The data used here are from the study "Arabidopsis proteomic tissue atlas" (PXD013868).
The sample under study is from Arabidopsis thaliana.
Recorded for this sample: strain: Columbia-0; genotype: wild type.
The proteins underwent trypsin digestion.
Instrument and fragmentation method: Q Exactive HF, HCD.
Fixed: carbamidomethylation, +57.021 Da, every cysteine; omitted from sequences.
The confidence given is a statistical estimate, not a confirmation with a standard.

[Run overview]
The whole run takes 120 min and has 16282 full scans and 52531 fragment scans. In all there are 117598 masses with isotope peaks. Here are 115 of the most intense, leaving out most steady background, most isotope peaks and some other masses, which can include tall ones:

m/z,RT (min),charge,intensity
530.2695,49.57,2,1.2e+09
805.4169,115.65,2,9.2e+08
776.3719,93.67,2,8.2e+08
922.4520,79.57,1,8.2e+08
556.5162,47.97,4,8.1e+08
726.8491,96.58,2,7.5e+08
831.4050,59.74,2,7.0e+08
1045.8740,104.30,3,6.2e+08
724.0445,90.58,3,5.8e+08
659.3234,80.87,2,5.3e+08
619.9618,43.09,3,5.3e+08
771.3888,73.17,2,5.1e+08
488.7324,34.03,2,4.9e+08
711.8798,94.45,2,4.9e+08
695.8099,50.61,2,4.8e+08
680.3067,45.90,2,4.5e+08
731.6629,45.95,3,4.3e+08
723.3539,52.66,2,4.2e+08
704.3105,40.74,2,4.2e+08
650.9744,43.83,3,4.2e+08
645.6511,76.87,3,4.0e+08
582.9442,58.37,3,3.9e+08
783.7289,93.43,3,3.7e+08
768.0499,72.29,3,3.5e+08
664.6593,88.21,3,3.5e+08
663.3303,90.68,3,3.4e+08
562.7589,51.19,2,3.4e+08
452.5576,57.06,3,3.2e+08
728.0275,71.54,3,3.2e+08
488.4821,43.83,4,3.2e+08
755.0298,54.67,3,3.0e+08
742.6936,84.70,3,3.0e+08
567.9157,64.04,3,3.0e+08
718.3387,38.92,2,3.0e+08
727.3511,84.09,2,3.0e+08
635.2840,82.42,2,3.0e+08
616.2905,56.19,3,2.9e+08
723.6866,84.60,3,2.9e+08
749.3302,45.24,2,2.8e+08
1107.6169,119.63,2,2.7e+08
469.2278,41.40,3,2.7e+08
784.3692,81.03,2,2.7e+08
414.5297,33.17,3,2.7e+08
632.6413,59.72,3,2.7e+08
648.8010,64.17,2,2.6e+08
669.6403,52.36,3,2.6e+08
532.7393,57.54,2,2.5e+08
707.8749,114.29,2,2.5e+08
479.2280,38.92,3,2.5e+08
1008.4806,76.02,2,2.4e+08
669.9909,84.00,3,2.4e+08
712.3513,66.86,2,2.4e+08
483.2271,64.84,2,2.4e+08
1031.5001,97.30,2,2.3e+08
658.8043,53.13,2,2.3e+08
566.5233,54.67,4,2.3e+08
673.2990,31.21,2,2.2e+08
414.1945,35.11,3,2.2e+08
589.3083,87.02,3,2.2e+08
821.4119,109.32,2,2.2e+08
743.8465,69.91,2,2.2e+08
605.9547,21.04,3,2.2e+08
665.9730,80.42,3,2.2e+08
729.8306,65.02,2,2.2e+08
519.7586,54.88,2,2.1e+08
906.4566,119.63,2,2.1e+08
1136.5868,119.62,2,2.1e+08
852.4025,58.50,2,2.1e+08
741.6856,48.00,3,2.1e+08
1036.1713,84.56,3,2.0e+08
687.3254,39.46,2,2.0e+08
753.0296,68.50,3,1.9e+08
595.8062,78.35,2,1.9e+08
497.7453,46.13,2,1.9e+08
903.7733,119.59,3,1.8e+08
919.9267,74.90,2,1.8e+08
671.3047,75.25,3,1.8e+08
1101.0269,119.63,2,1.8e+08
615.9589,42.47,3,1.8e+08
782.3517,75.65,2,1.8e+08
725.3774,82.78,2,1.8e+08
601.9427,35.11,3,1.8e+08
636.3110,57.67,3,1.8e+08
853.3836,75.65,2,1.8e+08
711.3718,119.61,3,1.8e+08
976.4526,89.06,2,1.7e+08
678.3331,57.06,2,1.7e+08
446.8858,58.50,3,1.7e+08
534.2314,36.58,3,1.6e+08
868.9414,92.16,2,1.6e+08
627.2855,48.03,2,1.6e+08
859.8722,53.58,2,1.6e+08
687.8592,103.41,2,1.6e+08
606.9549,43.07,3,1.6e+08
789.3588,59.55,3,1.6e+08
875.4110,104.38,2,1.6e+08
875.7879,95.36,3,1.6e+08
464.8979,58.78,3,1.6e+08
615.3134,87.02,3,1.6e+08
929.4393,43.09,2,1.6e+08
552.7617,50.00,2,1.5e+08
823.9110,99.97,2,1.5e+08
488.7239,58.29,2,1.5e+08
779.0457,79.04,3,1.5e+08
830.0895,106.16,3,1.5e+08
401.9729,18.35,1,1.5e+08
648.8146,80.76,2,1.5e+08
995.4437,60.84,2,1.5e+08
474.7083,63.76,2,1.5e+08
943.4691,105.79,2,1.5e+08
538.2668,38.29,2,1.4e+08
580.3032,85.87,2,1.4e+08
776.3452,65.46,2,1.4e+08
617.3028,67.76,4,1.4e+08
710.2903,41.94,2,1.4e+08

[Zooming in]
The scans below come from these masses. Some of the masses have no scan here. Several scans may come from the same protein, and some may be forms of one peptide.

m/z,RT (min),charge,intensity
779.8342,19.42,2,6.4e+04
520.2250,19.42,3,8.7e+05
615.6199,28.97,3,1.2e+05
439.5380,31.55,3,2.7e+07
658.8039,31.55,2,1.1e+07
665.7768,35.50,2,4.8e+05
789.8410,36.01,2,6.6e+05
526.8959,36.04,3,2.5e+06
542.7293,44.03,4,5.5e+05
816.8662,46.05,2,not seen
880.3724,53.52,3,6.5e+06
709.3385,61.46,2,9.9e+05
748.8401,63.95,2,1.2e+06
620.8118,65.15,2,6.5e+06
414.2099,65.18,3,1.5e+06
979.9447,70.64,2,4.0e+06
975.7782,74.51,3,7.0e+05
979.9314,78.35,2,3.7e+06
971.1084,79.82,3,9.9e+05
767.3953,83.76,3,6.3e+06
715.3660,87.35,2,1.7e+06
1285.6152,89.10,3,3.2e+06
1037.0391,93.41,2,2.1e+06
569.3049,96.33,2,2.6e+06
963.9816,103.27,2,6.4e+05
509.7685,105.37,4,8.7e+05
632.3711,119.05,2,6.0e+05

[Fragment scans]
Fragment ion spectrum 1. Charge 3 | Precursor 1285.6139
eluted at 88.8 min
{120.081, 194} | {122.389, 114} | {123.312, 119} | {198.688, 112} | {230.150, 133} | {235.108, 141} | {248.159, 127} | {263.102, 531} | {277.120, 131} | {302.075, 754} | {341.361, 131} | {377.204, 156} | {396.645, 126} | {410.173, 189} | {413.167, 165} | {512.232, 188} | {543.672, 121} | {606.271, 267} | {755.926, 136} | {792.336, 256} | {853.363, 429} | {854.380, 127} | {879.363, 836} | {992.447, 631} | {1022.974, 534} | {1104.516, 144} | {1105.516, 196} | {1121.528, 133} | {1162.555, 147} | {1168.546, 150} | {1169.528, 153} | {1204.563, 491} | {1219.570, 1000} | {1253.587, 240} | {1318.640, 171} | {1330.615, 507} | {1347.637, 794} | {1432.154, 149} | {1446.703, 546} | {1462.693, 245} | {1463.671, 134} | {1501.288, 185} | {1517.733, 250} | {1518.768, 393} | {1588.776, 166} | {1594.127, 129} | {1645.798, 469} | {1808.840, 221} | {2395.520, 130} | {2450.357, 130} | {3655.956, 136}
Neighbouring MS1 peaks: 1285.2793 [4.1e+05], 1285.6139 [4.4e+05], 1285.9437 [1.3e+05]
Ranked matches: {"DFFEGKEPNKGVNPDEAVAYGAAVQGGILSGEGGDETK selected as M+2": "99%"}
Fragment annotation:
{120.081, 194} "imm F" | {122.389, 114} "?" | {123.312, 119} "?" | {198.688, 112} "?" | {230.150, 133} "y2-H2O" | {235.108, 141} "a2" | {248.159, 127} "y2" | {263.102, 531} "b2" | {277.120, 131} "int. FE" | {302.075, 754} "?" | {341.361, 131} "?" | {377.204, 156} "y3" | {396.645, 126} "?" | {410.173, 189} "b3" | {413.167, 165} "int. PDEA" | {512.232, 188} "int. PDEAV" | {543.672, 121} "?" | {606.271, 267} "y6" | {755.926, 136} "?" | {792.336, 256} "y8" | {853.363, 429} "b7" | {854.380, 127} "?" | {879.363, 836} "y9" | {992.447, 631} "y10" | {1022.974, 534} "b19²⁺" | {1104.516, 144} "b20²⁺" | {1105.516, 196} "y11" | {1121.528, 133} "?" | {1162.555, 147} "y12" | {1168.546, 150} "b22²⁺" | {1169.528, 153} "?" | {1204.563, 491} "?" | {1219.570, 1000} "y13" | {1253.587, 240} "b24²⁺" | {1318.640, 171} "?" | {1330.615, 507} "y14-NH3" | {1347.637, 794} "y14" | {1432.154, 149} "?" | {1446.703, 546} "y15" | {1462.693, 245} "b13" | {1463.671, 134} "?" | {1501.288, 185} "?" | {1517.733, 250} "y16" | {1518.768, 393} "?" | {1588.776, 166} "y17" | {1594.127, 129} "?" | {1645.798, 469} "y18" | {1808.840, 221} "y19" | {2395.520, 130} "?" | {2450.357, 130} "?" | {3655.956, 136} "?"

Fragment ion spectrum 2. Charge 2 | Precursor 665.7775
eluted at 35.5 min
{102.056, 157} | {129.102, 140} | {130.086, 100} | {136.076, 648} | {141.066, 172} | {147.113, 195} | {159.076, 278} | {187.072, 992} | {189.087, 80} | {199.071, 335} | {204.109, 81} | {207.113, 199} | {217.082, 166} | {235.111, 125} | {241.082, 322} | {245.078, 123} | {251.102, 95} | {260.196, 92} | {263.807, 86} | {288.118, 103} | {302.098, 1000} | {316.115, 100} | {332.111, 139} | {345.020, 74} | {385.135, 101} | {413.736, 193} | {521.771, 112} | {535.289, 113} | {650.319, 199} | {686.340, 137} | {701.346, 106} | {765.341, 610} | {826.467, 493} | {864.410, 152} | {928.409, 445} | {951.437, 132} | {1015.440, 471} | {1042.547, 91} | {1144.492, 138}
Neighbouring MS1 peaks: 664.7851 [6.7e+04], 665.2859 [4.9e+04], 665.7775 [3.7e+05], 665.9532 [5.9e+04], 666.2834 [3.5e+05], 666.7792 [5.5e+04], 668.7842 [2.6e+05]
Ranked matches: {"ADESYDDM(ox)QLK": "99%"}
Fragment annotation:
{102.056, 157} "imm E" | {129.102, 140} "y1-H2O" | {130.086, 100} "y1-NH3" | {136.076, 648} "imm Y" | {141.066, 172} "?" | {147.113, 195} "y1" | {159.076, 278} "a2" | {187.072, 992} "b2" | {189.087, 80} "int. ES-CO" | {199.071, 335} "int. ES-H2O" | {204.109, 81} "?" | {207.113, 199} "?" | {217.082, 166} "int. ES" | {235.111, 125} "?" | {241.082, 322} "?" | {245.078, 123} "int. DE" | {251.102, 95} "int. SY" | {260.196, 92} "y2" | {263.807, 86} "?" | {288.118, 103} "a3" | {302.098, 1000} "?" | {316.115, 100} "b3" | {332.111, 139} "int. DES" | {345.020, 74} "?" | {385.135, 101} "b4-H2O" | {413.736, 193} "?" | {521.771, 112} "?" | {535.289, 113} "y4" | {650.319, 199} "y5" | {686.340, 137} "?" | {701.346, 106} "y6-CH4SO" | {765.341, 610} "y6" | {826.467, 493} "?" | {864.410, 152} "y7-CH4SO" | {928.409, 445} "y7" | {951.437, 132} "y8-CH4SO" | {1015.440, 471} "y8" | {1042.547, 91} "?" | {1144.492, 138} "y9"

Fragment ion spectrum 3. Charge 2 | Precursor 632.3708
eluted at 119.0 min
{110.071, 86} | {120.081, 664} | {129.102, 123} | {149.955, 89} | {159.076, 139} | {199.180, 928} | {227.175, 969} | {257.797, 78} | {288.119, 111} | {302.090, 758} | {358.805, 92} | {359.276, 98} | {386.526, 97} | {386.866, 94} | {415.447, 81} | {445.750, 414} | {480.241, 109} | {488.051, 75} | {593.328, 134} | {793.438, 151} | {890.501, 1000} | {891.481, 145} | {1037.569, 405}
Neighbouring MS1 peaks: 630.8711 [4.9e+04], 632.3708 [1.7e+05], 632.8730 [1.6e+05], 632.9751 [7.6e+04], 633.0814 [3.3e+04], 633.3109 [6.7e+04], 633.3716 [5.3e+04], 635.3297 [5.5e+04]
Ranked matches: {"LLFPSLLEGFK": "99%"}
Fragment annotation:
{110.071, 86} "?" | {120.081, 664} "imm F" | {129.102, 123} "y1-H2O" | {149.955, 89} "?" | {159.076, 139} "?" | {199.180, 928} "a2" | {227.175, 969} "b2" | {257.797, 78} "?" | {288.119, 111} "?" | {302.090, 758} "?" | {358.805, 92} "?" | {359.276, 98} "?" | {386.526, 97} "?" | {386.866, 94} "?" | {415.447, 81} "?" | {445.750, 414} "y8²⁺" | {480.241, 109} "y4" | {488.051, 75} "?" | {593.328, 134} "y5" | {793.438, 151} "y7" | {890.501, 1000} "y8" | {891.481, 145} "?" | {1037.569, 405} "y9"

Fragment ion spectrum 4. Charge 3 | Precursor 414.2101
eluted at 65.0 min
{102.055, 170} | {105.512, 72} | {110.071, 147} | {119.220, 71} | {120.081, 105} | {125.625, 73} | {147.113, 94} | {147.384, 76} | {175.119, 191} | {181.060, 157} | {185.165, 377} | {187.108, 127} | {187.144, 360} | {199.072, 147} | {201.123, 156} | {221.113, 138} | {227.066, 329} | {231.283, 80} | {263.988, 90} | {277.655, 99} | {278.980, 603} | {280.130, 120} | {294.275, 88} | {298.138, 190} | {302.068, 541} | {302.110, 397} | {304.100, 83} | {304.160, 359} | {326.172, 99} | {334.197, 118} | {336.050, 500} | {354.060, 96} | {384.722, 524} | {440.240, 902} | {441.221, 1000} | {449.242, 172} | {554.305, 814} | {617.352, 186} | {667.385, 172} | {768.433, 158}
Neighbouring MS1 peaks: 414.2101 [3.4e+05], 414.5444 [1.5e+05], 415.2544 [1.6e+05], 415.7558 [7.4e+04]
Ranked matches: {"EDVETLLHER": "99%"}
Fragment annotation:
{102.055, 170} "a1" | {105.512, 72} "?" | {110.071, 147} "imm H" | {119.220, 71} "?" | {120.081, 105} "?" | {125.625, 73} "?" | {147.113, 94} "?" | {147.384, 76} "?" | {175.119, 191} "y1" | {181.060, 157} "?" | {185.165, 377} "?" | {187.108, 127} "?" | {187.144, 360} "?" | {199.072, 147} "?" | {201.123, 156} "?" | {221.113, 138} "y3²⁺" | {227.066, 329} "b2-H2O" | {231.283, 80} "?" | {263.988, 90} "?" | {277.655, 99} "y4²⁺" | {278.980, 603} "?" | {280.130, 120} "?" | {294.275, 88} "?" | {298.138, 190} "?" | {302.068, 541} "?" | {302.110, 397} "?" | {304.100, 83} "?" | {304.160, 359} "y2" | {326.172, 99} "?" | {334.197, 118} "y5²⁺" | {336.050, 500} "?" | {354.060, 96} "?" | {384.722, 524} "y6²⁺" | {440.240, 902} "y7-H2O²⁺" | {441.221, 1000} "y3" | {449.242, 172} "y7²⁺" | {554.305, 814} "y4" | {617.352, 186} "?" | {667.385, 172} "y5" | {768.433, 158} "y6"

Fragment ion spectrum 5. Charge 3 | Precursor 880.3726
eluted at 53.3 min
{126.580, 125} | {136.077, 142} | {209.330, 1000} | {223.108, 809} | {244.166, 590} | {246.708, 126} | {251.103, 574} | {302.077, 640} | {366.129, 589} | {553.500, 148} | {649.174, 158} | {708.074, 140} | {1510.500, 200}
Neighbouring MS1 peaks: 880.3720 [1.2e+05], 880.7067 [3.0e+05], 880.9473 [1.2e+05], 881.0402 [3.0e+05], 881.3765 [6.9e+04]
Ranked matches: {"SYDYENGGGGGSDFRGDNNGYGGVPK": "60%", "something else": "40%"}
Fragment annotation:
{126.580, 125} "?" | {136.077, 142} "imm Y" | {209.330, 1000} "?" | {223.108, 809} "a2" | {244.166, 590} "y2" | {246.708, 126} "?" | {251.103, 574} "b2" | {302.077, 640} "?" | {366.129, 589} "b3" | {553.500, 148} "?" | {649.174, 158} "?" | {708.074, 140} "?" | {1510.500, 200} "?"

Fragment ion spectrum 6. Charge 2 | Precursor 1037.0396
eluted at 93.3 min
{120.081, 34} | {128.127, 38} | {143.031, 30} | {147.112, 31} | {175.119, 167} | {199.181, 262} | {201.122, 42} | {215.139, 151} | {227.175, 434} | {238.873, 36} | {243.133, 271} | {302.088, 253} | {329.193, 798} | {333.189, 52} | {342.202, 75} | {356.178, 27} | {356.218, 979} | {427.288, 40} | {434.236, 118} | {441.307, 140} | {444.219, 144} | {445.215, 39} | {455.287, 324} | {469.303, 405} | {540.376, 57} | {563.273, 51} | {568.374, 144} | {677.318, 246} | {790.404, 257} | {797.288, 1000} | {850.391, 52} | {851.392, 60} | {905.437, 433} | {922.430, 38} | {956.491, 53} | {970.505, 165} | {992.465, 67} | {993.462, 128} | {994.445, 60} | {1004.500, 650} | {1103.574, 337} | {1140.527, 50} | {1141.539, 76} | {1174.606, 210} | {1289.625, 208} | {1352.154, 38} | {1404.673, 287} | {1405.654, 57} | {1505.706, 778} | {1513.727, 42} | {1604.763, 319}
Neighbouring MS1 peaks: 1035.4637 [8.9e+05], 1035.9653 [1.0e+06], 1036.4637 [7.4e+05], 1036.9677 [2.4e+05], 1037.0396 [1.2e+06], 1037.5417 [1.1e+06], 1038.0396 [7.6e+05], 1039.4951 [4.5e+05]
Ranked matches: {"LLEIVTDDAVVDINETGTR": "99%"}
Fragment annotation:
{120.081, 34} "?" | {128.127, 38} "?" | {143.031, 30} "?" | {147.112, 31} "?" | {175.119, 167} "y1" | {199.181, 262} "a2" | {201.122, 42} "int. VT" | {215.139, 151} "int. LE-CO" | {227.175, 434} "b2" | {238.873, 36} "?" | {243.133, 271} "int. LE" | {302.088, 253} "?" | {329.193, 798} "?" | {333.189, 52} "y3" | {342.202, 75} "int. EIV" | {356.178, 27} "?" | {356.218, 979} "b3" | {427.288, 40} "?" | {434.236, 118} "y4" | {441.307, 140} "a4" | {444.219, 144} "?" | {445.215, 39} "?" | {455.287, 324} "int. LEIV" | {469.303, 405} "b4" | {540.376, 57} "a5" | {563.273, 51} "y5" | {568.374, 144} "b5" | {677.318, 246} "y6" | {790.404, 257} "y7" | {797.288, 1000} "?" | {850.391, 52} "?" | {851.392, 60} "?" | {905.437, 433} "y8" | {922.430, 38} "?" | {956.491, 53} "?" | {970.505, 165} "b9" | {992.465, 67} "?" | {993.462, 128} "?" | {994.445, 60} "?" | {1004.500, 650} "y9" | {1103.574, 337} "y10" | {1140.527, 50} "?" | {1141.539, 76} "?" | {1174.606, 210} "y11" | {1289.625, 208} "y12" | {1352.154, 38} "?" | {1404.673, 287} "y13" | {1405.654, 57} "?" | {1505.706, 778} "y14" | {1513.727, 42} "?" | {1604.763, 319} "y15"

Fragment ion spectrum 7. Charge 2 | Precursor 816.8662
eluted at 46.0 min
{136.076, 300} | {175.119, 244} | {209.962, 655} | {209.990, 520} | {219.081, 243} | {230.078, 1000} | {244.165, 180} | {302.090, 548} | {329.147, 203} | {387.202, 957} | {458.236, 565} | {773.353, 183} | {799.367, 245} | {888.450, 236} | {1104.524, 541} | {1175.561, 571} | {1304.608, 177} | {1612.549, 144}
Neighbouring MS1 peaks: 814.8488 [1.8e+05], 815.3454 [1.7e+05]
Ranked matches: {"DNVEASESETLAPDR": "90%"}
Fragment annotation:
{136.076, 300} "?" | {175.119, 244} "y1" | {209.962, 655} "?" | {209.990, 520} "?" | {219.081, 243} "?" | {230.078, 1000} "b2" | {244.165, 180} "?" | {302.090, 548} "?" | {329.147, 203} "b3" | {387.202, 957} "y3" | {458.236, 565} "y4" | {773.353, 183} "?" | {799.367, 245} "?" | {888.450, 236} "y8" | {1104.524, 541} "y10" | {1175.561, 571} "y11" | {1304.608, 177} "y12" | {1612.549, 144} "?"

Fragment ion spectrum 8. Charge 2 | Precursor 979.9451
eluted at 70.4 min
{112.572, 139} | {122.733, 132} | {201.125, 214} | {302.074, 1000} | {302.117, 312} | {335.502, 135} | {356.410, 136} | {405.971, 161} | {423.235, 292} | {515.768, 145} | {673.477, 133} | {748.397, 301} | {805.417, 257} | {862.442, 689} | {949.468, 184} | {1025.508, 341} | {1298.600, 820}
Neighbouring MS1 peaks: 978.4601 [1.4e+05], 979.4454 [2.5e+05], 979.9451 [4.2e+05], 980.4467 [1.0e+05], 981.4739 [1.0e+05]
Ranked matches: {"DLTSNEGSEYGGPVEFTR selected as M+1": "90%"}
Fragment annotation:
{112.572, 139} "?" | {122.733, 132} "?" | {201.125, 214} "a2" | {302.074, 1000} "?" | {302.117, 312} "?" | {335.502, 135} "?" | {356.410, 136} "?" | {405.971, 161} "?" | {423.235, 292} "y3" | {515.768, 145} "?" | {673.477, 133} "?" | {748.397, 301} "y6" | {805.417, 257} "y7" | {862.442, 689} "y8" | {949.468, 184} "?" | {1025.508, 341} "y9" | {1298.600, 820} "y12"

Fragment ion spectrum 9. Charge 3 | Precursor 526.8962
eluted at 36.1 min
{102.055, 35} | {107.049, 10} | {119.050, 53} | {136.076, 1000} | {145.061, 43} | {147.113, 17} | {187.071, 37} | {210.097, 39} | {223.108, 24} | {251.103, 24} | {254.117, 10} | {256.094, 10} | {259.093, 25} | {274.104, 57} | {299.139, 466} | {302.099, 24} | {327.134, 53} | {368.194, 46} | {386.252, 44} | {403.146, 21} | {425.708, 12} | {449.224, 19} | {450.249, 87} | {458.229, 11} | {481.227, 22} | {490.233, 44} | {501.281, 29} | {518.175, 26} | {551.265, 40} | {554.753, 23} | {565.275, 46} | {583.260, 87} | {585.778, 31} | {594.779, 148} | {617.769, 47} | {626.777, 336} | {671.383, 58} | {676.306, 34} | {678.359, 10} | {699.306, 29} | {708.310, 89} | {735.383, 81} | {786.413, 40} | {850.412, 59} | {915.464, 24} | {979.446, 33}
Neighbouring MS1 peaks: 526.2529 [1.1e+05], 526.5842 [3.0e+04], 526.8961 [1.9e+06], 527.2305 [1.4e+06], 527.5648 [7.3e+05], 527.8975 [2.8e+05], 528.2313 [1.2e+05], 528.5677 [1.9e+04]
Ranked matches: {"YYSGEEDGLDM(ox)RK": "99%"}
Fragment annotation:
{102.055, 35} "imm E" | {107.049, 10} "?" | {119.050, 53} "?" | {136.076, 1000} "imm Y" | {145.061, 43} "int. SG" | {147.113, 17} "y1" | {187.071, 37} "int. GE" | {210.097, 39} "?" | {223.108, 24} "int. YS-CO" | {251.103, 24} "int. YS" | {254.117, 10} "?" | {256.094, 10} "int. SGE-H2O" | {259.093, 25} "int. EE" | {274.104, 57} "int. SGE" | {299.139, 466} "a2" | {302.099, 24} "int. EDG" | {327.134, 53} "b2" | {368.194, 46} "y6²⁺" | {386.252, 44} "y3-CH4SO" | {403.146, 21} "int. SGEE" | {425.708, 12} "y7²⁺" | {449.224, 19} "?" | {450.249, 87} "y3" | {458.229, 11} "y8-CH4SO²⁺" | {481.227, 22} "y8-H2O²⁺" | {490.233, 44} "y8²⁺" | {501.281, 29} "y4-CH4SO" | {518.175, 26} "?" | {551.265, 40} "y10-CH4SO²⁺" | {554.753, 23} "y9²⁺" | {565.275, 46} "y4" | {583.260, 87} "y10²⁺" | {585.778, 31} "?" | {594.779, 148} "y11-CH4SO²⁺" | {617.769, 47} "y11-H2O²⁺" | {626.777, 336} "y11²⁺" | {671.383, 58} "y6-CH4SO" | {676.306, 34} "y12-CH4SO²⁺" | {678.359, 10} "y5" | {699.306, 29} "y12-H2O²⁺" | {708.310, 89} "y12²⁺" | {735.383, 81} "y6" | {786.413, 40} "y7-CH4SO" | {850.412, 59} "y7" | {915.464, 24} "?" | {979.446, 33} "y8"

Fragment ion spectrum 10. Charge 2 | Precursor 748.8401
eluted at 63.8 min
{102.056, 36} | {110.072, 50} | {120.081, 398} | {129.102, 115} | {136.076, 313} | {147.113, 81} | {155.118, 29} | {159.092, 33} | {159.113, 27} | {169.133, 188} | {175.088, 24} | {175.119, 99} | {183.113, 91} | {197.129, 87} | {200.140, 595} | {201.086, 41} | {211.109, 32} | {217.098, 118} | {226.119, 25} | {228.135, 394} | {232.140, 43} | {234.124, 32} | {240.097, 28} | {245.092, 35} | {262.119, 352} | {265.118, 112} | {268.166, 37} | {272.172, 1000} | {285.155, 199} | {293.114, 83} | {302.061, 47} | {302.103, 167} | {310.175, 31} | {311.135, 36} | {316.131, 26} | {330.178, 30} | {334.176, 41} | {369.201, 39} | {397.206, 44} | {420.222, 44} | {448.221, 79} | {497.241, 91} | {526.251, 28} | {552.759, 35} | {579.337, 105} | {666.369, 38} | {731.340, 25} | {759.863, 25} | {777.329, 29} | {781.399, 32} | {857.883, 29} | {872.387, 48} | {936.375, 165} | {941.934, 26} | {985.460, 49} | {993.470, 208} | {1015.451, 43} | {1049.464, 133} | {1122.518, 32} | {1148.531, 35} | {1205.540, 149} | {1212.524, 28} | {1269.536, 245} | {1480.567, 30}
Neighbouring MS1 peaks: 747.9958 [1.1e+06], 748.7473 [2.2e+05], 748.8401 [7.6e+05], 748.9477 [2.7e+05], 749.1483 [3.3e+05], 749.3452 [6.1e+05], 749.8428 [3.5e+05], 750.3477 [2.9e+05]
Ranked matches: {"NLGYINDM(ox)SYYK": "98%"}
Fragment annotation:
{102.056, 36} "?" | {110.072, 50} "?" | {120.081, 398} "?" | {129.102, 115} "y1-H2O" | {136.076, 313} "imm Y" | {147.113, 81} "y1" | {155.118, 29} "?" | {159.092, 33} "?" | {159.113, 27} "?" | {169.133, 188} "?" | {175.088, 24} "?" | {175.119, 99} "?" | {183.113, 91} "?" | {197.129, 87} "?" | {200.140, 595} "a2" | {201.086, 41} "?" | {211.109, 32} "b2-NH3" | {217.098, 118} "?" | {226.119, 25} "?" | {228.135, 394} "b2" | {232.140, 43} "?" | {234.124, 32} "?" | {240.097, 28} "?" | {245.092, 35} "?" | {262.119, 352} "?" | {265.118, 112} "?" | {268.166, 37} "?" | {272.172, 1000} "?" | {285.155, 199} "b3" | {293.114, 83} "?" | {302.061, 47} "?" | {302.103, 167} "?" | {310.175, 31} "y2" | {311.135, 36} "?" | {316.131, 26} "?" | {330.178, 30} "?" | {334.176, 41} "int. LGY" | {369.201, 39} "?" | {397.206, 44} "?" | {420.222, 44} "a4" | {448.221, 79} "b4" | {497.241, 91} "?" | {526.251, 28} "?" | {552.759, 35} "?" | {579.337, 105} "?" | {666.369, 38} "?" | {731.340, 25} "?" | {759.863, 25} "?" | {777.329, 29} "?" | {781.399, 32} "?" | {857.883, 29} "?" | {872.387, 48} "?" | {936.375, 165} "y7" | {941.934, 26} "?" | {985.460, 49} "y8-CH4SO" | {993.470, 208} "?" | {1015.451, 43} "?" | {1049.464, 133} "y8" | {1122.518, 32} "?" | {1148.531, 35} "y9-CH4SO" | {1205.540, 149} "y10-CH4SO" | {1212.524, 28} "y9" | {1269.536, 245} "y10" | {1480.567, 30} "?"

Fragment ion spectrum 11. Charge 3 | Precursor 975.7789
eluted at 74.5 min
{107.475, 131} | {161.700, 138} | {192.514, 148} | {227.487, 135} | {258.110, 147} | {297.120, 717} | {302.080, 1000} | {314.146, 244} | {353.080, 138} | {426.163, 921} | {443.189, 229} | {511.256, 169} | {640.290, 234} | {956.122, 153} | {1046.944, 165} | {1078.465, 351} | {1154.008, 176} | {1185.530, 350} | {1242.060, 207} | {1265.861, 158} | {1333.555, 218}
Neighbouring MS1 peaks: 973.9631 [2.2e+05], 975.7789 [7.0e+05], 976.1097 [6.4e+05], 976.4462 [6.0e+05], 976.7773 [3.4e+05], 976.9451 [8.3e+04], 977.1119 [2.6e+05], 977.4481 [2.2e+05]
Ranked matches: {"QGQEITISTDYDLKGDENTICM(ox)SYK": "60%", "something else": "40%"}
Fragment annotation:
{107.475, 131} "?" | {161.700, 138} "?" | {192.514, 148} "?" | {227.487, 135} "?" | {258.110, 147} "int. QE" | {297.120, 717} "b3-NH3" | {302.080, 1000} "?" | {314.146, 244} "b3" | {353.080, 138} "?" | {426.163, 921} "b4-NH3" | {443.189, 229} "b4" | {511.256, 169} "?" | {640.290, 234} "b6-NH3" | {956.122, 153} "?" | {1046.944, 165} "?" | {1078.465, 351} "y18²⁺" | {1154.008, 176} "?" | {1185.530, 350} "y20²⁺" | {1242.060, 207} "y21²⁺" | {1265.861, 158} "?" | {1333.555, 218} "y11"

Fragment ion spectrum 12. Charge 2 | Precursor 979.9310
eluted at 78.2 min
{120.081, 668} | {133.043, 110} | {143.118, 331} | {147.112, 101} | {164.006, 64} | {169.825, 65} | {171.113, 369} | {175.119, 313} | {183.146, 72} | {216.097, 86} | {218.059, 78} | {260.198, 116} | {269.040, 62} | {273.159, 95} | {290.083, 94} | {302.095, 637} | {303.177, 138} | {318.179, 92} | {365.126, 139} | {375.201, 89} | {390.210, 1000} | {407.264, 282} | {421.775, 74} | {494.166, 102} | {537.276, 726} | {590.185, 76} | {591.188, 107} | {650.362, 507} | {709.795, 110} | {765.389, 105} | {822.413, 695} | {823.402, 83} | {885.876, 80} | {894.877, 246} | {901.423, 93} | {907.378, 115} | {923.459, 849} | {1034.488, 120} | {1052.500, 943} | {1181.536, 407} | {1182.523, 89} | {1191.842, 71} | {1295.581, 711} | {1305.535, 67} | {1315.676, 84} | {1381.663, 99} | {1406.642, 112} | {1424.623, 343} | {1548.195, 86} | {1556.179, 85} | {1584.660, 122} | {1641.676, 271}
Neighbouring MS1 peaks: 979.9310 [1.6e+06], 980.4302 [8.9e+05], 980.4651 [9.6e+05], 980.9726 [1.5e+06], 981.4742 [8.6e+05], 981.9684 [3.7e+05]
Ranked matches: {"AVFGCENEETGDLFSQR": "99%"}
Fragment annotation:
{120.081, 668} "imm F" | {133.043, 110} "imm C(cam)" | {143.118, 331} "a2" | {147.112, 101} "?" | {164.006, 64} "?" | {169.825, 65} "?" | {171.113, 369} "b2" | {175.119, 313} "y1" | {183.146, 72} "?" | {216.097, 86} "int. SQ" | {218.059, 78} "int. GC" | {260.198, 116} "?" | {269.040, 62} "?" | {273.159, 95} "?" | {290.083, 94} "int. CE" | {302.095, 637} "?" | {303.177, 138} "y2" | {318.179, 92} "b3" | {365.126, 139} "int. FGC" | {375.201, 89} "b4" | {390.210, 1000} "y3" | {407.264, 282} "?" | {421.775, 74} "?" | {494.166, 102} "int. FGCE" | {537.276, 726} "y4" | {590.185, 76} "?" | {591.188, 107} "?" | {650.362, 507} "y5" | {709.795, 110} "?" | {765.389, 105} "y6" | {822.413, 695} "y7" | {823.402, 83} "?" | {885.876, 80} "y15-H2O²⁺" | {894.877, 246} "y15²⁺" | {901.423, 93} "?" | {907.378, 115} "?" | {923.459, 849} "y8" | {1034.488, 120} "y9-H2O" | {1052.500, 943} "y9" | {1181.536, 407} "y10" | {1182.523, 89} "?" | {1191.842, 71} "?" | {1295.581, 711} "y11" | {1305.535, 67} "?" | {1315.676, 84} "?" | {1381.663, 99} "?" | {1406.642, 112} "?" | {1424.623, 343} "y12" | {1548.195, 86} "?" | {1556.179, 85} "?" | {1584.660, 122} "y13" | {1641.676, 271} "y14"

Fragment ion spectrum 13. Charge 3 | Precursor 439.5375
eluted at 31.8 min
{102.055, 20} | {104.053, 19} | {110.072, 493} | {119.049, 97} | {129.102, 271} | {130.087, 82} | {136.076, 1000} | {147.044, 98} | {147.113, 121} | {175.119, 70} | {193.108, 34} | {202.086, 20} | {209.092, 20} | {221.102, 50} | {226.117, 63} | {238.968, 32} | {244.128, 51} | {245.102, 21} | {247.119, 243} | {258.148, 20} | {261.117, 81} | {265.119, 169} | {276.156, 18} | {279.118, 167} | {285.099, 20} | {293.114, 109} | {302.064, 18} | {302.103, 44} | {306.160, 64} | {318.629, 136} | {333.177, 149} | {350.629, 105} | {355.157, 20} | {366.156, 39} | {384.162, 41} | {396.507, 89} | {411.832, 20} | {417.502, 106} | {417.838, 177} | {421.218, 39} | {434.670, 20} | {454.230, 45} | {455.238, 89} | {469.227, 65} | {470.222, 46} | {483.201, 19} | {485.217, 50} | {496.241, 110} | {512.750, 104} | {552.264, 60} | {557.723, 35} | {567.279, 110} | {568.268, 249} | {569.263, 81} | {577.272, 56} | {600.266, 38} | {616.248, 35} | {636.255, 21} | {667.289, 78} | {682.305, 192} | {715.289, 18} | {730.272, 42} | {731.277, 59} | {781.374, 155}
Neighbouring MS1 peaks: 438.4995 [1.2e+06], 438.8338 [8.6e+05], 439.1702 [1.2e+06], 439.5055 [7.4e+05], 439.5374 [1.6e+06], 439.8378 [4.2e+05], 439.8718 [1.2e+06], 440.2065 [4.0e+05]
Ranked matches: {"YEDKVDAYGEK": "99%"}
Fragment annotation:
{102.055, 20} "imm E" | {104.053, 19} "?" | {110.072, 493} "?" | {119.049, 97} "?" | {129.102, 271} "y1-H2O" | {130.087, 82} "y1-NH3" | {136.076, 1000} "imm Y" | {147.044, 98} "?" | {147.113, 121} "y1" | {175.119, 70} "?" | {193.108, 34} "?" | {202.086, 20} "?" | {209.092, 20} "?" | {221.102, 50} "?" | {226.117, 63} "?" | {238.968, 32} "?" | {244.128, 51} "int. DK" | {245.102, 21} "?" | {247.119, 243} "?" | {258.148, 20} "y2-H2O" | {261.117, 81} "?" | {265.119, 169} "a2" | {276.156, 18} "y2" | {279.118, 167} "?" | {285.099, 20} "?" | {293.114, 109} "b2" | {302.064, 18} "?" | {302.103, 44} "?" | {306.160, 64} "?" | {318.629, 136} "?" | {333.177, 149} "y3" | {350.629, 105} "?" | {355.157, 20} "?" | {366.156, 39} "?" | {384.162, 41} "?" | {396.507, 89} "?" | {411.832, 20} "?" | {417.502, 106} "?" | {417.838, 177} "?" | {421.218, 39} "?" | {434.670, 20} "?" | {454.230, 45} "?" | {455.238, 89} "y8²⁺" | {469.227, 65} "?" | {470.222, 46} "?" | {483.201, 19} "?" | {485.217, 50} "?" | {496.241, 110} "y4" | {512.750, 104} "y9²⁺" | {552.264, 60} "?" | {557.723, 35} "?" | {567.279, 110} "y5" | {568.268, 249} "y10-H2O²⁺" | {569.263, 81} "?" | {577.272, 56} "y10²⁺" | {600.266, 38} "?" | {616.248, 35} "?" | {636.255, 21} "?" | {667.289, 78} "?" | {682.305, 192} "y6" | {715.289, 18} "?" | {730.272, 42} "?" | {731.277, 59} "?" | {781.374, 155} "y7"

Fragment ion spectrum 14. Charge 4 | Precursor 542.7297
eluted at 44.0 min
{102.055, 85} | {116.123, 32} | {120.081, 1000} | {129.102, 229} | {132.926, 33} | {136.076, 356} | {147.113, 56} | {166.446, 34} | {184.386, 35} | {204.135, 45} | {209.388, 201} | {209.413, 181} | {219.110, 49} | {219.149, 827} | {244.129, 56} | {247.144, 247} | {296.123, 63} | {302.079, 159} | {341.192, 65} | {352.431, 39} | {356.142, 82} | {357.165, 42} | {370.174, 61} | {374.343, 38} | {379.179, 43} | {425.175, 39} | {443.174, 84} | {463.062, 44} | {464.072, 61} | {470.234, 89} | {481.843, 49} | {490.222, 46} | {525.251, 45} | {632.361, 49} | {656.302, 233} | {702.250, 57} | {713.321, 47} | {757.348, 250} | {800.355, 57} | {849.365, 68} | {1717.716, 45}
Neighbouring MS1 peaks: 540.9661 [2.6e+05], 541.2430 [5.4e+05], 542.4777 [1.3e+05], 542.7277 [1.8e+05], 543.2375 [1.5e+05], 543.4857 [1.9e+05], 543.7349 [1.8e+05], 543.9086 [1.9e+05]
Ranked matches: no reliable match

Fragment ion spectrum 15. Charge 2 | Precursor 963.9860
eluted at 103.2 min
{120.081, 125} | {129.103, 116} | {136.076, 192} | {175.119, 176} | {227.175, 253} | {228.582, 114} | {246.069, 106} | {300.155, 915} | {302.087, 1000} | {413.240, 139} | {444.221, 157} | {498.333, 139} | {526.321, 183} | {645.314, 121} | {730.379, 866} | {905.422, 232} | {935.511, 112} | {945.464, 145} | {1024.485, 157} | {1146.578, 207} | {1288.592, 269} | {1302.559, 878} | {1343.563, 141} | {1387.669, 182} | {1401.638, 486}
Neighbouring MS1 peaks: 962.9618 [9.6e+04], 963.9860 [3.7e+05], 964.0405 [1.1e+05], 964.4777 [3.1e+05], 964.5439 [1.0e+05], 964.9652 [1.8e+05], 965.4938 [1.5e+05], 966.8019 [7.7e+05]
Ranked matches: {"GELLLVYDYMPNGSLDK": "90%"}
Fragment annotation:
{120.081, 125} "?" | {129.103, 116} "y1-H2O" | {136.076, 192} "imm Y" | {175.119, 176} "?" | {227.175, 253} "int. LL" | {228.582, 114} "?" | {246.069, 106} "?" | {300.155, 915} "b3" | {302.087, 1000} "?" | {413.240, 139} "b4" | {444.221, 157} "?" | {498.333, 139} "a5" | {526.321, 183} "b5" | {645.314, 121} "?" | {730.379, 866} "y7" | {905.422, 232} "?" | {935.511, 112} "?" | {945.464, 145} "?" | {1024.485, 157} "y9" | {1146.578, 207} "?" | {1288.592, 269} "?" | {1302.559, 878} "y11" | {1343.563, 141} "?" | {1387.669, 182} "?" | {1401.638, 486} "y12"

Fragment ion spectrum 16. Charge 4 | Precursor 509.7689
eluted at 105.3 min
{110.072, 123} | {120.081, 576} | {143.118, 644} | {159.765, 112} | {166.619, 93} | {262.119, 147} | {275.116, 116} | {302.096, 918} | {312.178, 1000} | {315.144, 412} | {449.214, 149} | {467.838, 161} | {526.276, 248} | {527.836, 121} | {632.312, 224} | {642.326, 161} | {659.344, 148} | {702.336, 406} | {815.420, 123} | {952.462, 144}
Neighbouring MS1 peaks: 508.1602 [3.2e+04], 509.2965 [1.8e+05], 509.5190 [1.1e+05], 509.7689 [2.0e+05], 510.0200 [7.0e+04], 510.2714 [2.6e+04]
Ranked matches: {"GIFNNLLPDVHIFQDHR selected as M+1": "90%"}
Fragment annotation:
{110.072, 123} "imm H" | {120.081, 576} "imm F" | {143.118, 644} "a2" | {159.765, 112} "?" | {166.619, 93} "?" | {262.119, 147} "int. FN" | {275.116, 116} "?" | {302.096, 918} "?" | {312.178, 1000} "y2" | {315.144, 412} "?" | {449.214, 149} "int. PDVH" | {467.838, 161} "?" | {526.276, 248} "y8²⁺" | {527.836, 121} "?" | {632.312, 224} "y10²⁺" | {642.326, 161} "b6-NH3" | {659.344, 148} "b6" | {702.336, 406} "y5" | {815.420, 123} "y6" | {952.462, 144} "y7"

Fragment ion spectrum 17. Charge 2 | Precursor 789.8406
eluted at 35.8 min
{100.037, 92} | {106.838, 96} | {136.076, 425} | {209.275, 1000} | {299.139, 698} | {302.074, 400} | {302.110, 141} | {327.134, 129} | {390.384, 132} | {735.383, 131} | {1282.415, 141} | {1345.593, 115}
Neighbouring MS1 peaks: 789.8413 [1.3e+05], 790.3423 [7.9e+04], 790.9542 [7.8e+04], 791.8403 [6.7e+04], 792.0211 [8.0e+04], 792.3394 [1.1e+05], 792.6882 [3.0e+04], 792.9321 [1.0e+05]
Ranked matches: {"YYSGEEDGLDM(ox)RK": "60%", "something else": "40%"}
Fragment annotation:
{100.037, 92} "?" | {106.838, 96} "?" | {136.076, 425} "imm Y" | {209.275, 1000} "?" | {299.139, 698} "a2" | {302.074, 400} "?" | {302.110, 141} "?" | {327.134, 129} "b2" | {390.384, 132} "?" | {735.383, 131} "y6" | {1282.415, 141} "?" | {1345.593, 115} "?"

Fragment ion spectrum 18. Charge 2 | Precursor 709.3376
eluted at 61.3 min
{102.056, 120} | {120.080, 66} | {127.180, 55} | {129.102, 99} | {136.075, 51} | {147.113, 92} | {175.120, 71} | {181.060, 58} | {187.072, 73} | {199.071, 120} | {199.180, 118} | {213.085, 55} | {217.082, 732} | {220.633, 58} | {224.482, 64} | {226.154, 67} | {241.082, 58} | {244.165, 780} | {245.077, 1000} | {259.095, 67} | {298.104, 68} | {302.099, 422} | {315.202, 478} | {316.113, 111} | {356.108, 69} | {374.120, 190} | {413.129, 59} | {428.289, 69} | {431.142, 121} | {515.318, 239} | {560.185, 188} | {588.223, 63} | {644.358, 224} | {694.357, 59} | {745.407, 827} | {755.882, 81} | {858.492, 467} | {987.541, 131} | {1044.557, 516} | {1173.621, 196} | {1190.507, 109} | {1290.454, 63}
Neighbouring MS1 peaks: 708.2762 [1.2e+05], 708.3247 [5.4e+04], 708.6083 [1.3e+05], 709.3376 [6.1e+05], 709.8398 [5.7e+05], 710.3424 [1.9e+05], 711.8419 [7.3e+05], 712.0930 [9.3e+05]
Ranked matches: {"DEEGEITESIAPK": "99%"}
Fragment annotation:
{102.056, 120} "imm E" | {120.080, 66} "?" | {127.180, 55} "?" | {129.102, 99} "y1-H2O" | {136.075, 51} "?" | {147.113, 92} "y1" | {175.120, 71} "?" | {181.060, 58} "?" | {187.072, 73} "int. EG" | {199.071, 120} "?" | {199.180, 118} "?" | {213.085, 55} "?" | {217.082, 732} "a2" | {220.633, 58} "?" | {224.482, 64} "?" | {226.154, 67} "y2-H2O" | {241.082, 58} "int. EE-H2O" | {244.165, 780} "y2" | {245.077, 1000} "b2" | {259.095, 67} "int. EE" | {298.104, 68} "int. EEG-H2O" | {302.099, 422} "?" | {315.202, 478} "y3" | {316.113, 111} "int. EEG" | {356.108, 69} "b3-H2O" | {374.120, 190} "b3" | {413.129, 59} "b4-H2O" | {428.289, 69} "y4" | {431.142, 121} "b4" | {515.318, 239} "y5" | {560.185, 188} "b5" | {588.223, 63} "?" | {644.358, 224} "y6" | {694.357, 59} "?" | {745.407, 827} "y7" | {755.882, 81} "?" | {858.492, 467} "y8" | {987.541, 131} "y9" | {1044.557, 516} "y10" | {1173.621, 196} "?" | {1190.507, 109} "?" | {1290.454, 63} "?"

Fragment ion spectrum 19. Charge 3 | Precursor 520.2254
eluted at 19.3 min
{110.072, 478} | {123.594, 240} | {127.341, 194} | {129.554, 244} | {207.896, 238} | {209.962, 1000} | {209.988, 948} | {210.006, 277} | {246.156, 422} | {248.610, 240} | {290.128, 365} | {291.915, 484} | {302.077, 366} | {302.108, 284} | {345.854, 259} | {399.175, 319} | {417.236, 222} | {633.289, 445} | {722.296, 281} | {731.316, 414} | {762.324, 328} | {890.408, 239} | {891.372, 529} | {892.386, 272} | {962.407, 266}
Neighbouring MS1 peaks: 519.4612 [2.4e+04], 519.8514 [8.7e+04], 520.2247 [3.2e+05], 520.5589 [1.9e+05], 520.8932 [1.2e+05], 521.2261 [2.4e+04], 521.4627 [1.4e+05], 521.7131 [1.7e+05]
Ranked matches: {"PSSSHTAEEEEEAR": "99%"}
Fragment annotation:
{110.072, 478} "imm H" | {123.594, 240} "?" | {127.341, 194} "?" | {129.554, 244} "?" | {207.896, 238} "?" | {209.962, 1000} "?" | {209.988, 948} "?" | {210.006, 277} "?" | {246.156, 422} "y2" | {248.610, 240} "b5²⁺" | {290.128, 365} "b6-H2O²⁺" | {291.915, 484} "?" | {302.077, 366} "?" | {302.108, 284} "?" | {345.854, 259} "?" | {399.175, 319} "b8²⁺" | {417.236, 222} "?" | {633.289, 445} "y5" | {722.296, 281} "y13-H2O²⁺" | {731.316, 414} "y13²⁺" | {762.324, 328} "y6" | {890.408, 239} "?" | {891.372, 529} "y7" | {892.386, 272} "?" | {962.407, 266} "y8"

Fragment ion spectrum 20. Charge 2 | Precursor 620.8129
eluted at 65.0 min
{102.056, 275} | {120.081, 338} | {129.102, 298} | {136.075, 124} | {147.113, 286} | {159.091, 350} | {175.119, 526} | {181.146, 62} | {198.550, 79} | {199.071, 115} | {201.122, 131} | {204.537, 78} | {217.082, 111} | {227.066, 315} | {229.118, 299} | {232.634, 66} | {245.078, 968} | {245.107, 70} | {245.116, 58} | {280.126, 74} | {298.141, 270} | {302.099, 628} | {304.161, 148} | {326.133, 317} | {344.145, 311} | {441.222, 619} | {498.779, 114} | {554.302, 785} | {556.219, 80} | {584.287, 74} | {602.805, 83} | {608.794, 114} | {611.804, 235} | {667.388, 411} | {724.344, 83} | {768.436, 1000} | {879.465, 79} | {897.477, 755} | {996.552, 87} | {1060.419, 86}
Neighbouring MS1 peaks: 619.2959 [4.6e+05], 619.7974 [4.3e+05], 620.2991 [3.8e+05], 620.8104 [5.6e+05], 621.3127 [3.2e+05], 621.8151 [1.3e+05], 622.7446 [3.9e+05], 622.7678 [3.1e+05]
Same neutral mass as scan 4, in a different charge state and at about the same time. Recurring here: scan 4's y1, y2, y3, y4, y5 and y6.
Ranked matches: {"EDVETLLHER": "99%"}
Fragment annotation:
{102.056, 275} "a1" | {120.081, 338} "?" | {129.102, 298} "?" | {136.075, 124} "?" | {147.113, 286} "?" | {159.091, 350} "?" | {175.119, 526} "y1" | {181.146, 62} "?" | {198.550, 79} "?" | {199.071, 115} "?" | {201.122, 131} "int. VE-CO" | {204.537, 78} "?" | {217.082, 111} "a2" | {227.066, 315} "b2-H2O" | {229.118, 299} "int. VE" | {232.634, 66} "?" | {245.078, 968} "b2" | {245.107, 70} "?" | {245.116, 58} "?" | {280.126, 74} "?" | {298.141, 270} "?" | {302.099, 628} "?" | {304.161, 148} "y2" | {326.133, 317} "b3-H2O" | {344.145, 311} "b3" | {441.222, 619} "y3" | {498.779, 114} "y8²⁺" | {554.302, 785} "y4" | {556.219, 80} "b5-H2O" | {584.287, 74} "?" | {602.805, 83} "?" | {608.794, 114} "?" | {611.804, 235} "precursor-H2O²⁺" | {667.388, 411} "y5" | {724.344, 83} "?" | {768.436, 1000} "y6" | {879.465, 79} "y7-H2O" | {897.477, 755} "y7" | {996.552, 87} "y8" | {1060.419, 86} "?"

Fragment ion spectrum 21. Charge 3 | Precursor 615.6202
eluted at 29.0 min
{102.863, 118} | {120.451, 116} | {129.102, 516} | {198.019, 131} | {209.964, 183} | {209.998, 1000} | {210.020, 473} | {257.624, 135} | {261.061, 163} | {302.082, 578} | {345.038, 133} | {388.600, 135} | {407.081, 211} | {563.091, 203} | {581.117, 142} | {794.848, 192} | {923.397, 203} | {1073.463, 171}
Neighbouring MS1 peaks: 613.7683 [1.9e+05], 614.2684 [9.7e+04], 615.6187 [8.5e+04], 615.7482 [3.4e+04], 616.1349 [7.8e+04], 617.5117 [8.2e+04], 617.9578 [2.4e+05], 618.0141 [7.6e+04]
Ranked matches: {"KKGGNIEEYEEFCNK": "60%", "something else": "40%"}
Fragment annotation:
{102.863, 118} "?" | {120.451, 116} "?" | {129.102, 516} "b2²⁺" | {198.019, 131} "?" | {209.964, 183} "?" | {209.998, 1000} "?" | {210.020, 473} "?" | {257.624, 135} "?" | {261.061, 163} "?" | {302.082, 578} "?" | {345.038, 133} "?" | {388.600, 135} "?" | {407.081, 211} "?" | {563.091, 203} "?" | {581.117, 142} "?" | {794.848, 192} "y13²⁺" | {923.397, 203} "?" | {1073.463, 171} "?"

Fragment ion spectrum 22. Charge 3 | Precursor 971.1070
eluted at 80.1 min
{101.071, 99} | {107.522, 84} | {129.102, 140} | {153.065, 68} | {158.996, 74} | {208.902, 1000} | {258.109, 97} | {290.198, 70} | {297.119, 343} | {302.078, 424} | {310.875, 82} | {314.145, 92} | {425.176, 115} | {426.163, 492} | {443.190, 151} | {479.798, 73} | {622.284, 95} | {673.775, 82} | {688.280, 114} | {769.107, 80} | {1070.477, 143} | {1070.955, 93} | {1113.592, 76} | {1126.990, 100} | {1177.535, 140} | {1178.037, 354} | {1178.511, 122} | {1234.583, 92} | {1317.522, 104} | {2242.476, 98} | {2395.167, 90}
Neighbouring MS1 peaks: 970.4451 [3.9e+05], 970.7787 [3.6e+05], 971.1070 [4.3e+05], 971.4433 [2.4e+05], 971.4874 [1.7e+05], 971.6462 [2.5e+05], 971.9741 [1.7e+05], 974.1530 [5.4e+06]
Ranked matches: {"QGQEITISTDYDLKGDENTICMSYK selected as M+2": "50%", "QGQEITISTDYDLKGDEN(deam)TICMSYK selected as M+1": "40%"}
Fragment annotation (first sequence):
{101.071, 99} "a1" | {107.522, 84} "?" | {129.102, 140} "y1-H2O" | {153.065, 68} "?" | {158.996, 74} "?" | {208.902, 1000} "?" | {258.109, 97} "?" | {290.198, 70} "?" | {297.119, 343} "b3-NH3" | {302.078, 424} "?" | {310.875, 82} "?" | {314.145, 92} "b3" | {425.176, 115} "b4-H2O" | {426.163, 492} "b4-NH3" | {443.190, 151} "b4" | {479.798, 73} "?" | {622.284, 95} "?" | {673.775, 82} "?" | {688.280, 114} "y5" | {769.107, 80} "?" | {1070.477, 143} "y18²⁺" | {1070.955, 93} "?" | {1113.592, 76} "?" | {1126.990, 100} "y19²⁺" | {1177.535, 140} "y20²⁺" | {1178.037, 354} "y20²⁺ M+1" | {1178.511, 122} "?" | {1234.583, 92} "?" | {1317.522, 104} "y11" | {2242.476, 98} "?" | {2395.167, 90} "?"

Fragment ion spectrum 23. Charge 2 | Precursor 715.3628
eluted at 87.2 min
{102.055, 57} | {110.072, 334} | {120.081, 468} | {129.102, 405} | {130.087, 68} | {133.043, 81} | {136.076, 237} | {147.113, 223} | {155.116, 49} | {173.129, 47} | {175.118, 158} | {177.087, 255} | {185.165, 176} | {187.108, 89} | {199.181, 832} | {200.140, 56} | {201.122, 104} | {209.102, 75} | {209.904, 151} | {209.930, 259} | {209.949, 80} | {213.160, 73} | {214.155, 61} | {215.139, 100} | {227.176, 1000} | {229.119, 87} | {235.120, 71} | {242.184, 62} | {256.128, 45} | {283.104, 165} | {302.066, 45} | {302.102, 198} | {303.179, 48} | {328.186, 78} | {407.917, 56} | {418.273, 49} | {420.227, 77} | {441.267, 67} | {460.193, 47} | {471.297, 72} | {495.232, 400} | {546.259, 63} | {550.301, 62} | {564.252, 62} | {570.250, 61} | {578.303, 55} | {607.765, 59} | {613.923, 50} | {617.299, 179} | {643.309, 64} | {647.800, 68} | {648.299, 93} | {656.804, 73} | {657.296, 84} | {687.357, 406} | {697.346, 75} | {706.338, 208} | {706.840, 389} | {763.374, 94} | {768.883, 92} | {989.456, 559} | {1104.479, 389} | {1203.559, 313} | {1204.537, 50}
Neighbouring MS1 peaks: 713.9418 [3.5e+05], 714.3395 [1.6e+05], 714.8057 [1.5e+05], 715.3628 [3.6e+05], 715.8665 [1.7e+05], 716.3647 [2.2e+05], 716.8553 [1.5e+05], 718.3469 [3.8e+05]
Ranked matches: {"LLVDPEDIDCLK": "99%"}
Fragment annotation:
{102.055, 57} "imm E" | {110.072, 334} "?" | {120.081, 468} "?" | {129.102, 405} "y1-H2O" | {130.087, 68} "y1-NH3" | {133.043, 81} "imm C(cam)" | {136.076, 237} "?" | {147.113, 223} "y1" | {155.116, 49} "?" | {173.129, 47} "?" | {175.118, 158} "?" | {177.087, 255} "?" | {185.165, 176} "int. LV-CO" | {187.108, 89} "?" | {199.181, 832} "a2" | {200.140, 56} "?" | {201.122, 104} "int. DI-CO" | {209.102, 75} "?" | {209.904, 151} "?" | {209.930, 259} "?" | {209.949, 80} "?" | {213.160, 73} "int. LV" | {214.155, 61} "?" | {215.139, 100} "?" | {227.176, 1000} "b2" | {229.119, 87} "int. DI" | {235.120, 71} "?" | {242.184, 62} "y2-H2O" | {256.128, 45} "?" | {283.104, 165} "?" | {302.066, 45} "?" | {302.102, 198} "?" | {303.179, 48} "?" | {328.186, 78} "int. LVD" | {407.917, 56} "?" | {418.273, 49} "?" | {420.227, 77} "y3" | {441.267, 67} "b4" | {460.193, 47} "?" | {471.297, 72} "?" | {495.232, 400} "y8²⁺" | {546.259, 63} "?" | {550.301, 62} "?" | {564.252, 62} "?" | {570.250, 61} "?" | {578.303, 55} "?" | {607.765, 59} "?" | {613.923, 50} "?" | {617.299, 179} "?" | {643.309, 64} "?" | {647.800, 68} "?" | {648.299, 93} "?" | {656.804, 73} "?" | {657.296, 84} "?" | {687.357, 406} "?" | {697.346, 75} "?" | {706.338, 208} "?" | {706.840, 389} "precursor-NH3²⁺" | {763.374, 94} "y6" | {768.883, 92} "?" | {989.456, 559} "y8" | {1104.479, 389} "y9" | {1203.559, 313} "y10" | {1204.537, 50} "?"

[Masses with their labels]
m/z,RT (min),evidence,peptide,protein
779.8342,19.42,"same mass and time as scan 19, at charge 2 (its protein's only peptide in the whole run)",PSSSHTAEEEEEAR,MAMYB (rests on one peptide)
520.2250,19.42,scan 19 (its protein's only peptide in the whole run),PSSSHTAEEEEEAR,MAMYB (rests on one peptide)
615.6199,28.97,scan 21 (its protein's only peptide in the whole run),KKGGNIEEYEEFCNK (uncertain),"CIPK13, if the peptide is right (rests on one peptide)"
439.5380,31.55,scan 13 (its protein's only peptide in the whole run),YEDKVDAYGEK,RTNLB4 (rests on one peptide)
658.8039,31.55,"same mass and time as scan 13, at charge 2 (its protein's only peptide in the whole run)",YEDKVDAYGEK,RTNLB4 (rests on one peptide)
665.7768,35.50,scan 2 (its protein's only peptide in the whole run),ADESYDDM(ox)QLK,MIP3 (rests on one peptide)
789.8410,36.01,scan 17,YYSGEEDGLDM(ox)RK (uncertain),"NAA20, if the peptide is right"
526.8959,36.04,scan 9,YYSGEEDGLDM(ox)RK,NAA20
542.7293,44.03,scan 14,unknown,-
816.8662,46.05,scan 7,DNVEASESETLAPDR,a variant or close relative of Dentin sialophosphoprotein-like protein (Q9FGR1)
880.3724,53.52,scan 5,SYDYENGGGGGSDFRGDNNGYGGVPK (uncertain),"At2g25430, if the peptide is right"
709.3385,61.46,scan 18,DEEGEITESIAPK,Dentin sialophosphoprotein-like protein (Q9FGR1)
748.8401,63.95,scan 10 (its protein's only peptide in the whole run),NLGYINDM(ox)SYYK,F14J16.7 (Q9LG30) (rests on one peptide)
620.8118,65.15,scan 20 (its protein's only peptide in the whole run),EDVETLLHER,KIN14M (rests on one peptide)
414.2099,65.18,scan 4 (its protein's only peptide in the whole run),EDVETLLHER,KIN14M (rests on one peptide)
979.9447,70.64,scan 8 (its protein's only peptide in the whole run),DLTSNEGSEYGGPVEFTR selected as M+1,KIN14M (rests on one peptide)
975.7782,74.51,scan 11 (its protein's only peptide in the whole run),QGQEITISTDYDLKGDENTICM(ox)SYK (uncertain),"Pyruvate kinase (A0A178UH02), if the peptide is right (rests on one peptide)"
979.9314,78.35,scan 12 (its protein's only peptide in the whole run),AVFGCENEETGDLFSQR,Peptidase A1 domain-containing protein (A0A654G816) (rests on one peptide)
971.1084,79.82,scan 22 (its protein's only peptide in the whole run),QGQEITISTDYDLKGDENTICMSYK selected as M+2 (uncertain),Pyruvate kinase (A0A178UH02) (rests on one peptide)
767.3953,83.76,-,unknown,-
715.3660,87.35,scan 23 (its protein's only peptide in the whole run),LLVDPEDIDCLK,NADKC (rests on one peptide)
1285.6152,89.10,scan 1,DFFEGKEPNKGVNPDEAVAYGAAVQGGILSGEGGDETK selected as M+2,BIP1 (or a close relative)
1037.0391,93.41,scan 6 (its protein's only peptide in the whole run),LLEIVTDDAVVDINETGTR,At5g22100 (rests on one peptide)
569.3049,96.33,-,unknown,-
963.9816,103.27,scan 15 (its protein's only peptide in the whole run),GELLLVYDYMPNGSLDK,LECRK41 (or a close relative) (rests on one peptide)
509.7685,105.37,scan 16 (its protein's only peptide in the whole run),GIFNNLLPDVHIFQDHR selected as M+1,At5g22100 (rests on one peptide)
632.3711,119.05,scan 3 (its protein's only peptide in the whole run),LLFPSLLEGFK,Leucine-rich repeat (LRR) family protein (Q8L4C7) (rests on one peptide)

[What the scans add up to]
- Scans 4, 8 and 20: 2 peptides of Kinesin-like protein KIN-14M (KIN14M, P46864). These scans cover residues 19-46 of its 745 residues.
- Scans 6 and 16: 2 peptides of Probable RNA 3'-terminal phosphate cyclase-like protein (At5g22100, Q9C578). These scans cover residues 51-69 and 212-228 of its 375 residues.
- Scans 7 and 18: 2 peptides of Dentin sialophosphoprotein-like protein (At5g52530, Q9FGR1) or of its close relatives.